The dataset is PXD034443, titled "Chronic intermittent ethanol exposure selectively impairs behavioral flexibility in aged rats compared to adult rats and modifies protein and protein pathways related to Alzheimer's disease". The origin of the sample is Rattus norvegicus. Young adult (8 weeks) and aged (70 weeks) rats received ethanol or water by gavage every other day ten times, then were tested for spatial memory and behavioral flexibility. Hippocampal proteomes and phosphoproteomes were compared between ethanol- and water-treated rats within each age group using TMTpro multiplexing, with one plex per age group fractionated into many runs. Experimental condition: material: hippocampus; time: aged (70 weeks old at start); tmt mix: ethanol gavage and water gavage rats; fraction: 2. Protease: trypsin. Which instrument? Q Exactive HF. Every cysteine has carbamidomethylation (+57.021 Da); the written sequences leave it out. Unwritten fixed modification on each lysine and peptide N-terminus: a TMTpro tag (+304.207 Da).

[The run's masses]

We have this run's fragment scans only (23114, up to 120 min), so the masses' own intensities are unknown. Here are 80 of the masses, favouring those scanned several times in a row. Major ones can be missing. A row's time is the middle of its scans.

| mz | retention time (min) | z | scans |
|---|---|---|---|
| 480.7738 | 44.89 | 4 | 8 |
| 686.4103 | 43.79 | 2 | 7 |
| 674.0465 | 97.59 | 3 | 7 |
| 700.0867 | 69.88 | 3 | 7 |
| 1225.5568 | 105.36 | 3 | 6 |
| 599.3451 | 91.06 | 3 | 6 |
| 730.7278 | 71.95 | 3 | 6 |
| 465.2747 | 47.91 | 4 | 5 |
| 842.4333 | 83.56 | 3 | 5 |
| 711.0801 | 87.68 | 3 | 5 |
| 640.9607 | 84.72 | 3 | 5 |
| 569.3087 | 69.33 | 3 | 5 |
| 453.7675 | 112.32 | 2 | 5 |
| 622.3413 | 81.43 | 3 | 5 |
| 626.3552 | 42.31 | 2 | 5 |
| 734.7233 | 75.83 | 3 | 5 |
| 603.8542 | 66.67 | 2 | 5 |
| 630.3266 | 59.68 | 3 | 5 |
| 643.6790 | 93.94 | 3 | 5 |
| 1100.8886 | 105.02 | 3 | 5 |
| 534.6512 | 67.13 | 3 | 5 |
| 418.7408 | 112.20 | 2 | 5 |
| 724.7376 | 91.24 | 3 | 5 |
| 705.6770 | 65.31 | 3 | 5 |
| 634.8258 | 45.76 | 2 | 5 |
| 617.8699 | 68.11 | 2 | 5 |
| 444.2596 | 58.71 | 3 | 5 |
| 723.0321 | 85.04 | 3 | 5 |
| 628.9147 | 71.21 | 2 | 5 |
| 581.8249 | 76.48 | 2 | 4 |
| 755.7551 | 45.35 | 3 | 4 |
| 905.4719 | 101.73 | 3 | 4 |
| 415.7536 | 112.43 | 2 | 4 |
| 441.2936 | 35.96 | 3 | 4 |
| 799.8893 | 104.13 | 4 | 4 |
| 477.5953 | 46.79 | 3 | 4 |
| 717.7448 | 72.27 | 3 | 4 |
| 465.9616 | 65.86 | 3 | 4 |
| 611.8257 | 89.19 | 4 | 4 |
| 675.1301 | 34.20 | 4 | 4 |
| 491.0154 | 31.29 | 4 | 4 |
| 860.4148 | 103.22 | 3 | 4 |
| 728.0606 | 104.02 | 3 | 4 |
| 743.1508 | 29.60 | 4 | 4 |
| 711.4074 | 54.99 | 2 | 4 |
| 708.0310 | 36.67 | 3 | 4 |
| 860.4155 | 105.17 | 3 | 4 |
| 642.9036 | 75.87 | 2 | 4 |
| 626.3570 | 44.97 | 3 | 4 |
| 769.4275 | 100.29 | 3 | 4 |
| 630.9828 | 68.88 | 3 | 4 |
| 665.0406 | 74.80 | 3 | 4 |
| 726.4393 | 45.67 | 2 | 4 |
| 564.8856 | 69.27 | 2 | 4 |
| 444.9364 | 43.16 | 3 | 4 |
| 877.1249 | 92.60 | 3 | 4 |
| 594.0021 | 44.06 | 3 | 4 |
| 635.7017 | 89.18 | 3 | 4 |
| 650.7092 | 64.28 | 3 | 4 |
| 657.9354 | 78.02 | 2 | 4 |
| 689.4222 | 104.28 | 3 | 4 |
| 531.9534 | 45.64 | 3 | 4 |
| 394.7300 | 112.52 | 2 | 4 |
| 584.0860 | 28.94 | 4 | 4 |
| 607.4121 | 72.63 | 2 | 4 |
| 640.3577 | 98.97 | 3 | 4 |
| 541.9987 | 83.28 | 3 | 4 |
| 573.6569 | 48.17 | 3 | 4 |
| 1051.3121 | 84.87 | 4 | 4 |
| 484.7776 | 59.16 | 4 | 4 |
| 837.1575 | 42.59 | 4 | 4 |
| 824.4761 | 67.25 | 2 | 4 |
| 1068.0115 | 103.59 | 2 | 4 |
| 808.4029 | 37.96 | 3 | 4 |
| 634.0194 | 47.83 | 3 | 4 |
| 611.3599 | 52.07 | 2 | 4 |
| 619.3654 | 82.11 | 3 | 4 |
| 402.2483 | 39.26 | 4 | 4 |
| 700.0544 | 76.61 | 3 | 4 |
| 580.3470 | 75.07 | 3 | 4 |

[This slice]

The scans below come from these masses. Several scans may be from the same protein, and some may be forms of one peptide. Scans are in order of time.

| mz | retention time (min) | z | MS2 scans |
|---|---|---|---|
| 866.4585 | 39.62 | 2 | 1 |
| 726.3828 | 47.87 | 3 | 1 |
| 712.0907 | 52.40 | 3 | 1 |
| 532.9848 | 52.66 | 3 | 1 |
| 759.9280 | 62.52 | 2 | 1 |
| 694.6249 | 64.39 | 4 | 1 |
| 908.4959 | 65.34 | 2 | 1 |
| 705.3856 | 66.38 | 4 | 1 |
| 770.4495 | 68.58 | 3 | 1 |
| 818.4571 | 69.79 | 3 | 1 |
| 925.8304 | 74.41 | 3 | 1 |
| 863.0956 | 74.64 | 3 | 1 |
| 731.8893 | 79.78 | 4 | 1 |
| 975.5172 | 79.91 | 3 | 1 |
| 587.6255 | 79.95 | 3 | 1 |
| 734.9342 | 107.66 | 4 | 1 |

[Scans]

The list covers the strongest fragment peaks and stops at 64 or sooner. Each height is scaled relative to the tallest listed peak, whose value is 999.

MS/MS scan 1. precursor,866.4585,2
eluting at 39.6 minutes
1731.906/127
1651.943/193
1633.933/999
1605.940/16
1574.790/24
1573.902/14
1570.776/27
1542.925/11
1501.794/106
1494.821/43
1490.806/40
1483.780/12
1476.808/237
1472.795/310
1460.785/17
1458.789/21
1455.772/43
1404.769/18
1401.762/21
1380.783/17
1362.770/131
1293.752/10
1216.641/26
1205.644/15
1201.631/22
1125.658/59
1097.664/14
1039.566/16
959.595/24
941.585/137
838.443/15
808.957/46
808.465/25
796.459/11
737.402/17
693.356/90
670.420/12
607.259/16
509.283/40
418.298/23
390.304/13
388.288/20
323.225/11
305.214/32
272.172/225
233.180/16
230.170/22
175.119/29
Explained peaks: {"175.12": "y1+", "272.17": "y2+", "607.26": "y5+", "1039.57": "y6+", "418.30": "b1+", "693.36": "b3+", "1125.66": "b4+", "1293.75": "b6+", "509.28": "y5-H3PO4+", "941.59": "y6-H3PO4+", "1216.64": "y8-H3PO4+", "1362.77": "b7-H3PO4+", "390.30": "a1+", "1097.66": "a4+", "1731.91": "precursor+", "305.21": "cleaved tag"}
Candidate: LCDKPAS(+79.97)PR
Match confidence: 0.99
Alternative assignments: nothing close
Protein: Disks large homolog 2 (Dlg2, Q63622)

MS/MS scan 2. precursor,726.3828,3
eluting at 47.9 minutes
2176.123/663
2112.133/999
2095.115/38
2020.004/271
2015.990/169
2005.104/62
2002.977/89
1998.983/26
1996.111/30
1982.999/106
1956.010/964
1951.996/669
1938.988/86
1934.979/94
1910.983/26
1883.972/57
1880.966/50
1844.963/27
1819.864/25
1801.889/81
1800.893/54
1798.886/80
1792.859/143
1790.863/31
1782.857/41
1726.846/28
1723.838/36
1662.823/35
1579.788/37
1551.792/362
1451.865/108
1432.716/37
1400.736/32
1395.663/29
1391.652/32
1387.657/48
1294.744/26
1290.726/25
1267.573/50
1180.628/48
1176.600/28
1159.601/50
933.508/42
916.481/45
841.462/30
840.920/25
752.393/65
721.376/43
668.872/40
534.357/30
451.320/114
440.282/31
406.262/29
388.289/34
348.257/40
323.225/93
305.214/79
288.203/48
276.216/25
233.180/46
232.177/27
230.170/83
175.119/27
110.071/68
Explained peaks: {"451.32": "y1+", "1400.74": "y8+", "406.26": "b1+", "933.51": "b5+", "1159.60": "b7+", "1432.72": "b9+", "1579.79": "b10+", "534.36": "y2-CH4SO+", "841.46": "y4-CH4SO+", "916.48": "b5-NH3+", "1662.82": "b11-CH4SO+", "1551.79": "a10+", "305.21": "cleaved tag"}
Candidate: TQQDRPEICFM(+15.99)K
Match confidence: 0.90
Alternative assignments: nothing close
Protein: Calcium-transporting ATPase type 2C member 1 (Atp2c1, Q64566)

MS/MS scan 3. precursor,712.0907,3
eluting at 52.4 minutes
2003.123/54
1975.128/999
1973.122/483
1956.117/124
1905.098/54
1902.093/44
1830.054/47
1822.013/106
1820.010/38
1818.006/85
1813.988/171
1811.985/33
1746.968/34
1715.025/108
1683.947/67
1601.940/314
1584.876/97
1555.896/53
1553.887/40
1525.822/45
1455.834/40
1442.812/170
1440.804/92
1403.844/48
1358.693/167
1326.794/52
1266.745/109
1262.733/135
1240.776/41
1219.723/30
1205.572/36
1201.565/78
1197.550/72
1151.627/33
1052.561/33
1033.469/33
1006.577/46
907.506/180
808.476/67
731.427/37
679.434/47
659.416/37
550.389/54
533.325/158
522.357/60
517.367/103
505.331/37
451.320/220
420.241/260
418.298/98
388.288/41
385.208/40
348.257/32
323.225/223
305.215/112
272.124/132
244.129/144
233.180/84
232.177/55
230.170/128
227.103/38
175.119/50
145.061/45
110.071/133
Explained peaks: {"451.32": "y1+", "550.39": "y2+", "679.43": "y3+", "808.48": "y4+", "1240.78": "y5+", "1403.84": "y6+", "1601.94": "y8+", "1715.03": "y9+", "420.24": "b1+", "533.33": "b2+", "731.43": "b4+", "1326.79": "b6+", "1455.83": "b7+", "1584.88": "b8+", "1683.95": "b9+", "505.33": "a2+", "1052.56": "int. PTYKEE", "305.22": "cleaved tag"}
Candidate: DIPTYKEEVK
Match confidence: 0.99
Alternative assignments: nothing close
Protein: Plexin C1 (Plxnc1, A0A8I5ZKT8)

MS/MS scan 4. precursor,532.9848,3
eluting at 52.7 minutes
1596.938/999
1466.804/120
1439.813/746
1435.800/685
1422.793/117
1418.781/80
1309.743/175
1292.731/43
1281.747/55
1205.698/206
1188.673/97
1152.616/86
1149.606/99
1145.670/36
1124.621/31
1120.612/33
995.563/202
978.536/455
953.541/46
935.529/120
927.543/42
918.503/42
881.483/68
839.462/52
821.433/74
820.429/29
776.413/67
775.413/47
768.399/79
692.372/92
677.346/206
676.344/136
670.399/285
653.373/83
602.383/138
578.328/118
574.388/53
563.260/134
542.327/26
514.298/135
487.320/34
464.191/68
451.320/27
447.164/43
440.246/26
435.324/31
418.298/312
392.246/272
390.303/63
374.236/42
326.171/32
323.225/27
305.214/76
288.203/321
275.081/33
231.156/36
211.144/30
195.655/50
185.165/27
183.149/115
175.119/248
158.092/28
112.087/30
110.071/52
Explained peaks: {"175.12": "y1+", "288.20": "y2+", "514.30": "y4+", "670.40": "y5+", "995.56": "y8+", "1205.70": "y10+", "392.25": "b1+", "602.38": "b3+", "927.54": "b6+", "542.33": "b7++", "1309.74": "b9+", "158.09": "y1-NH3+", "653.37": "y5-NH3+", "768.40": "y6-NH3+", "881.48": "y7-NH3+", "978.54": "y8-NH3+", "1188.67": "y10-NH3+", "574.39": "a3+", "1281.75": "a9+", "1596.94": "precursor+", "326.17": "int. PLD", "112.09": "immonium R-NH3", "305.21": "cleaved tag"}
Candidate: SPIPLDRPELR
Match confidence: 0.99
Alternative assignments: nothing close
Protein: Regulating synaptic membrane exocytosis protein 2 (Rims2, Q9JIS1)

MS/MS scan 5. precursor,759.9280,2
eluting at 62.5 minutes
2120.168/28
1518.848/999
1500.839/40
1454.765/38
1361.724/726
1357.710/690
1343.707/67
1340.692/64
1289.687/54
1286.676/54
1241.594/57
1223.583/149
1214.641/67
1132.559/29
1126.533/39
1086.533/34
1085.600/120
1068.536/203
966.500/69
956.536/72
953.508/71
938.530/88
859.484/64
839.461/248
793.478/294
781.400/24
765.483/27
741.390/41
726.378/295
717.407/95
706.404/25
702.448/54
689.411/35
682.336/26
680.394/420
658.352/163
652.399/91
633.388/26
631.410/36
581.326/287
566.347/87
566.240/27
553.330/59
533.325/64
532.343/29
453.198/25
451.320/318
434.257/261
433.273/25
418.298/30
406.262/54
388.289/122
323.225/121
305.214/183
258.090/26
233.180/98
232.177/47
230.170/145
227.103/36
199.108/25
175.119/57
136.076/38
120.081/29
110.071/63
Explained peaks: {"451.32": "y1+", "566.35": "y2+", "726.38": "y3+", "839.46": "y4+", "938.53": "y5+", "1085.60": "y6+", "434.26": "b1+", "581.33": "b2+", "680.39": "b3+", "793.48": "b4+", "953.51": "b5+", "1068.54": "b6+", "406.26": "a1+", "553.33": "a2+", "652.40": "a3+", "765.48": "a4+", "1518.85": "precursor+", "120.08": "immonium F", "305.21": "cleaved tag"}
Candidate: EFVICDK
Match confidence: 0.99
Alternative assignments: nothing close
Protein: SWI/SNF related, matrix associated, actin dependent regulator of chromatin, subfamily d, member 1 (Smarcd1, D3ZBS9)

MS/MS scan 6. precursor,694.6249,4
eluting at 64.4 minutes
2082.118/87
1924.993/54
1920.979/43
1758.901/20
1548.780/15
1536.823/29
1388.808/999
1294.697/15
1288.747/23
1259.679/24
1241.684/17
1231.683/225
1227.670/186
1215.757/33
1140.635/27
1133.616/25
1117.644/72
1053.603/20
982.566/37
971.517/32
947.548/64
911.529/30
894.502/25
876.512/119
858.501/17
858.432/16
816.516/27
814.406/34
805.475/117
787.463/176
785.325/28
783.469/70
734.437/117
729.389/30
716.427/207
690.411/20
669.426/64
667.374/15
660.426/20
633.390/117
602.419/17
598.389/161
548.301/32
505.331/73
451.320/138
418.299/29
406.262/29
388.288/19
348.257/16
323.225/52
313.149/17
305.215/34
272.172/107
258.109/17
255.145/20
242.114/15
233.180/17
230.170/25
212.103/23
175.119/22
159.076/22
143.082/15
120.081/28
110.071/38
Explained peaks: {"451.32": "y1+", "598.39": "y2+", "669.43": "y3+", "783.47": "y4+", "911.53": "y5+", "982.57": "y6+", "1053.60": "y7+", "1140.64": "y8+", "1241.68": "y9+", "406.26": "b1+", "505.33": "b2+", "633.39": "b3+", "734.44": "b4+", "805.48": "b5+", "876.51": "b6+", "947.55": "b7+", "1133.62": "b9+", "894.50": "y5-NH3+", "716.43": "b4-H2O+", "787.46": "b5-H2O+", "858.50": "b6-H2O+", "258.11": "int. AAN(+0.98)", "120.08": "immonium F", "305.22": "cleaved tag"}
Candidate: TVQTAAAN(+0.98)AASTAATSAAQNAFK
Match confidence: 0.95
Alternative assignments: nothing close
Protein: Secretory carrier-associated membrane protein 1 (Scamp1, P56603)

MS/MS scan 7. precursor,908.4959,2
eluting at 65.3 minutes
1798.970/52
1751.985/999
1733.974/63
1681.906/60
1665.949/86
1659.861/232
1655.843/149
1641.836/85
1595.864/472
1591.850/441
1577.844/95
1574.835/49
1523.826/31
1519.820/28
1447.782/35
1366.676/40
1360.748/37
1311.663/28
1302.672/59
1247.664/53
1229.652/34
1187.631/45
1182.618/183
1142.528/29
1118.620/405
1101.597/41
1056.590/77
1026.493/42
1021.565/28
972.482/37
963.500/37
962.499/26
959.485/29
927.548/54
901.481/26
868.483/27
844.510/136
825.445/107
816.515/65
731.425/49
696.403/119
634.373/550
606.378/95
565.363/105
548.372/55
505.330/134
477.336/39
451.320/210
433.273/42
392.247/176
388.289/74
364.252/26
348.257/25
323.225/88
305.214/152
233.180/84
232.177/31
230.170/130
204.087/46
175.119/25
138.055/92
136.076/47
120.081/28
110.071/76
Explained peaks: {"451.32": "y1+", "565.36": "y2+", "696.40": "y3+", "825.45": "y4+", "972.48": "y5+", "1182.62": "y7+", "1311.66": "y8+", "392.25": "b1+", "505.33": "b2+", "634.37": "b3+", "731.43": "b4+", "844.51": "b5+", "1021.57": "y6-CH4SO+", "1118.62": "y7-CH4SO+", "1247.66": "y8-CH4SO+", "1360.75": "y9-CH4SO+", "927.55": "b6-CH4SO+", "1056.59": "b7-CH4SO+", "1187.63": "b8-CH4SO+", "364.25": "a1+", "477.34": "a2+", "606.38": "a3+", "816.52": "a5+", "305.21": "cleaved tag"}
Candidate: SLEPLM(+15.99)EMNK
Match confidence: 0.99
Alternative assignments: nothing close
Protein: Disks large homolog 2 (Dlg2, Q63622)

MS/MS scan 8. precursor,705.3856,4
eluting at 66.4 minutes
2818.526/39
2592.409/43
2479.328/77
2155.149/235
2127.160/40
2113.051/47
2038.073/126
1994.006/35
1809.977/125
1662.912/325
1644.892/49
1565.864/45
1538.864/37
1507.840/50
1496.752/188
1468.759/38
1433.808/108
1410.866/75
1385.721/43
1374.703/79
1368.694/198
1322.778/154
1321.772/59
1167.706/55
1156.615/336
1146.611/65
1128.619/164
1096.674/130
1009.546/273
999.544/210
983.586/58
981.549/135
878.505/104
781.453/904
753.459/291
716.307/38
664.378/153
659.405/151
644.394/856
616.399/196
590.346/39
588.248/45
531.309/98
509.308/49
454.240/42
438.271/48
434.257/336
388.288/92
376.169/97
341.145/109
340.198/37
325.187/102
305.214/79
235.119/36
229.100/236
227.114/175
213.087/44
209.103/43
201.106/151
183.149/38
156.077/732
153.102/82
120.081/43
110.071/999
Explained peaks: none
Candidate: unidentified

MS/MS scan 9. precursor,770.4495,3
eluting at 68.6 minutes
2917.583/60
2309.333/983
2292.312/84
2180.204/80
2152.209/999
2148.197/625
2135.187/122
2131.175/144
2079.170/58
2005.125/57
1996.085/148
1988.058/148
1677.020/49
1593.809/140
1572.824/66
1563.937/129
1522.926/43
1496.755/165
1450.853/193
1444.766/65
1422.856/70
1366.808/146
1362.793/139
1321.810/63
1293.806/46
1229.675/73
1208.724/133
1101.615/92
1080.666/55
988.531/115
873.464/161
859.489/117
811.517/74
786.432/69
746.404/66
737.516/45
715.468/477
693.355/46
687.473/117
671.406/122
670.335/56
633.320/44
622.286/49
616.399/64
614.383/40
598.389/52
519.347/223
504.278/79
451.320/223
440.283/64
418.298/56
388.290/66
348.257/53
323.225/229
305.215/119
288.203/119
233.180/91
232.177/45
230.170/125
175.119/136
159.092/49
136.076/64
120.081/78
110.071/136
Explained peaks: {"175.12": "y1+", "288.20": "y2+", "504.28": "y4+", "633.32": "y5+", "746.40": "y6+", "859.49": "y7+", "988.53": "y8+", "1101.62": "y9+", "1229.68": "y10+", "1444.77": "y12+", "1572.82": "y13+", "737.52": "b1+", "1080.67": "b4+", "1208.72": "b5+", "1321.81": "b6+", "1450.85": "b7+", "1563.94": "b8+", "1677.02": "b9+", "2005.13": "b12-NH3+", "1293.81": "a6+", "1422.86": "a7+", "2309.33": "precursor+", "305.22": "cleaved tag"}
Candidate: KQSQQLELLESELR
Match confidence: 0.99
Alternative assignments: nothing close
Protein: Plexin C1 (Plxnc1, A0A8I5ZKT8)

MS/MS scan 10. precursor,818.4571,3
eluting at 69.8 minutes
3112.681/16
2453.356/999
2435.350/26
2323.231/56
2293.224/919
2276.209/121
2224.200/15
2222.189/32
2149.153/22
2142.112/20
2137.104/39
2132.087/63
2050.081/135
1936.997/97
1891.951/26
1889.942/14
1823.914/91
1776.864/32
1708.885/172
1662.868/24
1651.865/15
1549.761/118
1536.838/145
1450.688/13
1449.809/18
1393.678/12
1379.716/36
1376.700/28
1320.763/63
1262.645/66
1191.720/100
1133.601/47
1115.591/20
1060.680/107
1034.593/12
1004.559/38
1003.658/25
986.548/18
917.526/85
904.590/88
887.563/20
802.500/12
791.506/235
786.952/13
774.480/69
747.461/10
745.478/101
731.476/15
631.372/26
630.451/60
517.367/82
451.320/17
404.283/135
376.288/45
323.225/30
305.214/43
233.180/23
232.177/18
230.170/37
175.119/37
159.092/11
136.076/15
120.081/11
Explained peaks: {"175.12": "y1+", "791.51": "y4+", "904.59": "y5+", "1003.66": "y6+", "1060.68": "y7+", "1191.72": "y8+", "1320.76": "y9+", "1449.81": "y10+", "1536.84": "y11+", "1651.87": "y12+", "1708.89": "y13+", "1823.91": "y14+", "1937.00": "y15+", "2050.08": "y16+", "404.28": "b1+", "517.37": "b2+", "630.45": "b3+", "745.48": "b4+", "802.50": "b5+", "917.53": "b6+", "1004.56": "b7+", "1133.60": "b8+", "1262.65": "b9+", "1393.68": "b10+", "1549.76": "b12+", "1662.87": "b13+", "774.48": "y4-NH3+", "887.56": "y5-NH3+", "986.55": "b7-H2O+", "1115.59": "b8-H2O+", "376.29": "a1+", "2453.36": "precursor+", "305.21": "cleaved tag"}
Candidate: VILDGDSEEMGVIPSKR
Match confidence: 0.99
Alternative assignments: nothing close
Protein: Disks large homolog 2 (Dlg2, Q63622)

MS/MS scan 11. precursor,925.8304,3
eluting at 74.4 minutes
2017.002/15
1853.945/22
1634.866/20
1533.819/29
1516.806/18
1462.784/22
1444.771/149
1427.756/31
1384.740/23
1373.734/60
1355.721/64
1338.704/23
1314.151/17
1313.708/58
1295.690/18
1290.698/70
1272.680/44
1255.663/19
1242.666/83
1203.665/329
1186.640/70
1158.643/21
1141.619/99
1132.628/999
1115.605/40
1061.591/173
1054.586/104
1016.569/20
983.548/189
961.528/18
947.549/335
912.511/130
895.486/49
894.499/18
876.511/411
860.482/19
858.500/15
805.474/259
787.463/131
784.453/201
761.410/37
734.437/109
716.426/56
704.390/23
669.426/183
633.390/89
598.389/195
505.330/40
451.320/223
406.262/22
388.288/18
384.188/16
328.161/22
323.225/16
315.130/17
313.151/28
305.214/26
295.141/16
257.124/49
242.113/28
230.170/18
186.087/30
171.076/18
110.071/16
The same neutral mass as scan 6, at another charge, but 10 min later. A modification may sit on another residue here, which would move the fragments between the two sites. Shared peaks include scan 6's b3+, b4+, b5+, b6+, b7+, y1+, y2+ and y3+.
Explained peaks: {"451.32": "y1+", "598.39": "y2+", "669.43": "y3+", "784.45": "y4+", "912.51": "y5+", "983.55": "y6+", "1054.59": "y7+", "1141.62": "y8+", "1242.67": "y9+", "1313.71": "y10+", "1384.74": "y11+", "406.26": "b1+", "505.33": "b2+", "633.39": "b3+", "734.44": "b4+", "805.47": "b5+", "876.51": "b6+", "947.55": "b7+", "1061.59": "b8+", "1132.63": "b9+", "1203.67": "b10+", "1290.70": "b11+", "1462.78": "b13+", "1533.82": "b14+", "1634.87": "b15+", "895.49": "y5-NH3+", "1295.69": "y10-H2O+", "716.43": "b4-H2O+", "787.46": "b5-H2O+", "858.50": "b6-H2O+", "1115.61": "b9-NH3+", "1186.64": "b10-NH3+", "1272.68": "b11-H2O+", "1373.73": "b12-H2O+", "1444.77": "b13-H2O+", "1516.81": "b14-NH3+", "186.09": "int. AN", "257.12": "int. AAN", "315.13": "int. AQN(+0.98)", "328.16": "int. AAAN", "305.21": "cleaved tag"}
Candidate: TVQTAAANAASTAATSAAQN(+0.98)AFK
Match confidence: 0.99
Alternative assignments: nothing close
Protein: Secretory carrier-associated membrane protein 1 (Scamp1, P56603)

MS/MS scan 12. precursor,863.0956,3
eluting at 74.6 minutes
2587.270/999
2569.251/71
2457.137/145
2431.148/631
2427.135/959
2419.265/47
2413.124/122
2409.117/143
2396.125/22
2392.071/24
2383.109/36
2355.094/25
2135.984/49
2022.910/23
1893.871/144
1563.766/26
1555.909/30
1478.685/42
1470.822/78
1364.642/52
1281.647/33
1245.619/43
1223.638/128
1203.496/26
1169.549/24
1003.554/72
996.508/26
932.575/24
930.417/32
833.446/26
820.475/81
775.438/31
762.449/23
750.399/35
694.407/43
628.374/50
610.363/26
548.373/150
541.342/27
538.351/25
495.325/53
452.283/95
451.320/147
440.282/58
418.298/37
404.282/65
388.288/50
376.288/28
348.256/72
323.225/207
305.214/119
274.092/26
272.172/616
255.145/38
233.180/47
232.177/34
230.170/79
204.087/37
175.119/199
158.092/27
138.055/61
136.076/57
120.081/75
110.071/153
Explained peaks: {"175.12": "y1+", "833.45": "y8+", "996.51": "y9+", "1223.64": "y11+", "1893.87": "y17+", "2022.91": "y18+", "2135.98": "y19+", "452.28": "b1+", "694.41": "b3+", "1364.64": "b9+", "1478.69": "b10+", "158.09": "y1-NH3+", "2396.13": "b19-NH3+", "2587.27": "precursor+", "120.08": "immonium F", "136.08": "immonium Y", "305.21": "cleaved tag"}
Candidate: FIEAGQYNDNLYGTSVQSVR with a sodium ion in place of a proton (+21.982 Da) (unlocalised)
Match confidence: 0.40
Alternative assignments: none of these (confidence 0.60)
Protein: Disks large homolog 2 (Dlg2, Q63622), if the peptide is right

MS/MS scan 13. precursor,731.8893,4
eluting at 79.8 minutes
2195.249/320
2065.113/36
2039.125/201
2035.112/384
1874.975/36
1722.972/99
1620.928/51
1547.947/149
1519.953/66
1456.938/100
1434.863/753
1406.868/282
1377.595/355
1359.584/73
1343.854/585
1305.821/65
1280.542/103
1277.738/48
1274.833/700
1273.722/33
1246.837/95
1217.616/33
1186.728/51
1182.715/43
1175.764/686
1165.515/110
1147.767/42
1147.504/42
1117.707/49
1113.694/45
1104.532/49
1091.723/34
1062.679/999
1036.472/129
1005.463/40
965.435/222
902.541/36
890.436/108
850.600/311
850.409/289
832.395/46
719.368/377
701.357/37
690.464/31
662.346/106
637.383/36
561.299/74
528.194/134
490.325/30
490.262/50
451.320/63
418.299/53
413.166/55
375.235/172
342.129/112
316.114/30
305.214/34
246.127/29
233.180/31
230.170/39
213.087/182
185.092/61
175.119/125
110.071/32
Explained peaks: {"175.12": "y1+", "375.24": "y3+", "490.26": "y4+", "561.30": "y5+", "662.35": "y6+", "719.37": "y7+", "850.41": "y8+", "965.44": "y9+", "1036.47": "y10+", "1165.52": "y11+", "1280.54": "y12+", "1377.60": "y13+", "418.30": "b1+", "850.60": "b2+", "1062.68": "b4+", "1175.76": "b5+", "1274.83": "b6+", "1434.86": "b7+", "1547.95": "b8+", "701.36": "y7-H2O+", "832.40": "y8-H2O+", "1147.50": "y11-H2O+", "1359.58": "y13-H2O+", "1147.77": "a5+", "1246.84": "a6+", "1406.87": "a7+", "1519.95": "a8+", "185.09": "int. PD-CO", "213.09": "int. PD", "316.11": "int. DEA", "342.13": "int. PDE", "413.17": "int. PDEA", "528.19": "int. PDEAD", "305.21": "cleaved tag"}
Candidate: LKPDIVCIPDEADMGTADSLR
Match confidence: 0.99
Alternative assignments: nothing close
Protein: Translation initiation factor eIF2B subunit gamma (Eif2b3, P70541)

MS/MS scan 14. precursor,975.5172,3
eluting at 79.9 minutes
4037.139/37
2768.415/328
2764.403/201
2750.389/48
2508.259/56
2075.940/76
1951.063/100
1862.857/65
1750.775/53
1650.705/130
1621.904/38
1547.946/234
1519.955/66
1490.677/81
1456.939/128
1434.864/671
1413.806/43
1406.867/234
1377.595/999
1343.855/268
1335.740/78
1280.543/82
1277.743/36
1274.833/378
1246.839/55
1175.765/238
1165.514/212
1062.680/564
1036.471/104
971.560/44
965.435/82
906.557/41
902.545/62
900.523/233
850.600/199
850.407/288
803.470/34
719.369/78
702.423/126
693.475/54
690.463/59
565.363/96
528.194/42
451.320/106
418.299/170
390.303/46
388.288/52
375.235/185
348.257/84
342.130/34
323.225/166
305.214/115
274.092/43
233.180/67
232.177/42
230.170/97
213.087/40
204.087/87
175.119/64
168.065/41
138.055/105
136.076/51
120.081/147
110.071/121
The same neutral mass as scan 13, in a different charge state and at about the same time. Shared peaks include that scan's y3+, y7+, y8+, y9+, y10+, y11+, y12+ and y13+.
Explained peaks: {"175.12": "y1+", "375.24": "y3+", "719.37": "y7+", "850.41": "y8+", "965.44": "y9+", "1036.47": "y10+", "1165.51": "y11+", "1280.54": "y12+", "1377.60": "y13+", "1490.68": "y14+", "1650.71": "y15+", "1862.86": "y17+", "418.30": "b1+", "850.60": "b2+", "1062.68": "b4+", "1175.77": "b5+", "1274.83": "b6+", "1434.86": "b7+", "1547.95": "b8+", "971.56": "b12-H2O++", "390.30": "a1+", "1246.84": "a6+", "1406.87": "a7+", "1519.96": "a8+", "213.09": "int. PD", "342.13": "int. PDE", "528.19": "int. PDEAD", "305.21": "cleaved tag"}
Candidate: LKPDIVCIPDEADMGTADSLR
Match confidence: 0.99
Alternative assignments: nothing close
Protein: Translation initiation factor eIF2B subunit gamma (Eif2b3, P70541)

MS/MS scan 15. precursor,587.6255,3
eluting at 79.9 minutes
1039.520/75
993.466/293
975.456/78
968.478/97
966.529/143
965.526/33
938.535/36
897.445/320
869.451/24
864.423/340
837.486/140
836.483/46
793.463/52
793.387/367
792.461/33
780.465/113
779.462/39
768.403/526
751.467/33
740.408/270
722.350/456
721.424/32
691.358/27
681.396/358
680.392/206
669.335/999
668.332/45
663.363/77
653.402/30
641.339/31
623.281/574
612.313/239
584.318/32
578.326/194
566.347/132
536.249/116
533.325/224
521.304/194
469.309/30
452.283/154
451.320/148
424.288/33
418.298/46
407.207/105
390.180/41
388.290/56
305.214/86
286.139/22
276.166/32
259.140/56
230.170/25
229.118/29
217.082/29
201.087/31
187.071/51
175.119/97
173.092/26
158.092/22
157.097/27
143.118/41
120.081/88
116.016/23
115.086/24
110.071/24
Explained peaks: {"175.12": "y1+", "276.17": "y2+", "407.21": "y3+", "536.25": "y4+", "623.28": "y5+", "722.35": "y6+", "793.39": "y7+", "864.42": "y8+", "993.47": "y9+", "452.28": "b1+", "612.31": "b2+", "669.34": "b3+", "768.40": "b4+", "897.45": "b5+", "968.48": "b6+", "1039.52": "b7+", "158.09": "y1-NH3+", "259.14": "y2-NH3+", "390.18": "y3-NH3+", "975.46": "y9-H2O+", "424.29": "a1+", "584.32": "a2+", "641.34": "a3+", "740.41": "a4+", "869.45": "a5+", "157.10": "int. GV", "173.09": "int. EA-CO", "201.09": "int. EA", "217.08": "int. SE", "229.12": "int. VE", "286.14": "int. GVE", "120.08": "immonium F", "305.21": "cleaved tag"}
Candidate: FCGVEAAVSEMTR
Match confidence: 0.99
Alternative assignments: nothing close
Protein: Phosphoserine phosphatase (Psph, Q5M819)

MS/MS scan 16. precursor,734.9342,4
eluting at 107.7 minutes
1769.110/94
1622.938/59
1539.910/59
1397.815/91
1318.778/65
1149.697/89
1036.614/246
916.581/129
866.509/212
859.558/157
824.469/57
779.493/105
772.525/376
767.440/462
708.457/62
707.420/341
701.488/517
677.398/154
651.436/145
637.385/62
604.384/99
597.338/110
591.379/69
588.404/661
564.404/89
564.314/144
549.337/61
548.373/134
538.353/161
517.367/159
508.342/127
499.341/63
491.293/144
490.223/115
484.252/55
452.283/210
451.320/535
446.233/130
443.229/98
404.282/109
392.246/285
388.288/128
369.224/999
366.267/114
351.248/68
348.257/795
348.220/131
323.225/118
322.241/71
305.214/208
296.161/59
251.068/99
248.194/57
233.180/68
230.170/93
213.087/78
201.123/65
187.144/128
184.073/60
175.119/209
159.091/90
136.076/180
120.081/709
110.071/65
Explained peaks: {"175.12": "y1+", "369.22": "y3+", "484.25": "y4+", "597.34": "y5+", "767.44": "y7+", "866.51": "y8+", "1036.61": "y10+", "1149.70": "y11+", "1397.82": "y13+", "404.28": "b1+", "517.37": "b2+", "588.40": "b3+", "701.49": "b4+", "772.53": "b5+", "859.56": "b6+", "916.58": "b7+", "1539.91": "b13+", "1622.94": "b14-H2O+", "213.09": "int. PD", "120.08": "immonium F", "305.21": "cleaved tag"}
Candidate: VLALASGPDLGQLTFLGLVGIIDPPR
Match confidence: 0.99
Alternative assignments: nothing close
Protein: a variant or close relative of Calcium-transporting ATPase type 2C member 1 (Atp2c1, Q64566)

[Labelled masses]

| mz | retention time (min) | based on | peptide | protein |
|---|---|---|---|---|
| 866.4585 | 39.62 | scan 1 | LCDKPAS(+79.97)PR | Dlg2 |
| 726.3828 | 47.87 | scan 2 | TQQDRPEICFM(+15.99)K | Atp2c1 |
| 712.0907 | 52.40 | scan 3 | DIPTYKEEVK | Plxnc1 |
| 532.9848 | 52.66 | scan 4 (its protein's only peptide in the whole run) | SPIPLDRPELR | Rims2 (rests on one peptide) |
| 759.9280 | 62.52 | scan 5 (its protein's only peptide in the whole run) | EFVICDK | Smarcd1 (rests on one peptide) |
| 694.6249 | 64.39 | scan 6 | TVQTAAAN(+0.98)AASTAATSAAQNAFK | Scamp1 |
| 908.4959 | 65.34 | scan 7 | SLEPLM(+15.99)EMNK | Dlg2 |
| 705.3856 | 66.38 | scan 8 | unlabelled | - |
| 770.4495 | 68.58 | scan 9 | KQSQQLELLESELR | Plxnc1 |
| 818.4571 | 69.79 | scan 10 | VILDGDSEEMGVIPSKR | Dlg2 |
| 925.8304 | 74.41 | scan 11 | TVQTAAANAASTAATSAAQN(+0.98)AFK | Scamp1 |
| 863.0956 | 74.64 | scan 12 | FIEAGQYNDNLYGTSVQSVR with a sodium ion in place of a proton (+21.982 Da); the site is not settled (only a guess) | Dlg2, if the peptide is right |
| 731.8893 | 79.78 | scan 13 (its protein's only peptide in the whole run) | LKPDIVCIPDEADMGTADSLR | Eif2b3 (rests on one peptide) |
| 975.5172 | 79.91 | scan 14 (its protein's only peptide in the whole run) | LKPDIVCIPDEADMGTADSLR | Eif2b3 (rests on one peptide) |
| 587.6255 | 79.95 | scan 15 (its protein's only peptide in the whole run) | FCGVEAAVSEMTR | Psph (rests on one peptide) |
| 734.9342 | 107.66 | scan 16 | VLALASGPDLGQLTFLGLVGIIDPPR | a variant or close relative of Atp2c1 |

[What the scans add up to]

- Scans 1, 7 and 10: 3 peptides of Disks large homolog 2 (Dlg2, Q63622). These scans cover residues 354-362, 584-600 and 782-791 of its 852 residues. Scan 12 may belong here too.
- Scans 2 and 16: 2 peptides of Calcium-transporting ATPase type 2C member 1 (Atp2c1, Q64566) or of its close relatives.
- Scans 3 and 9: 2 peptides of Plexin C1 (Plxnc1, A0A8I5ZKT8). These scans cover residues 1167-1180 and 1665-1674 of its 1759 residues.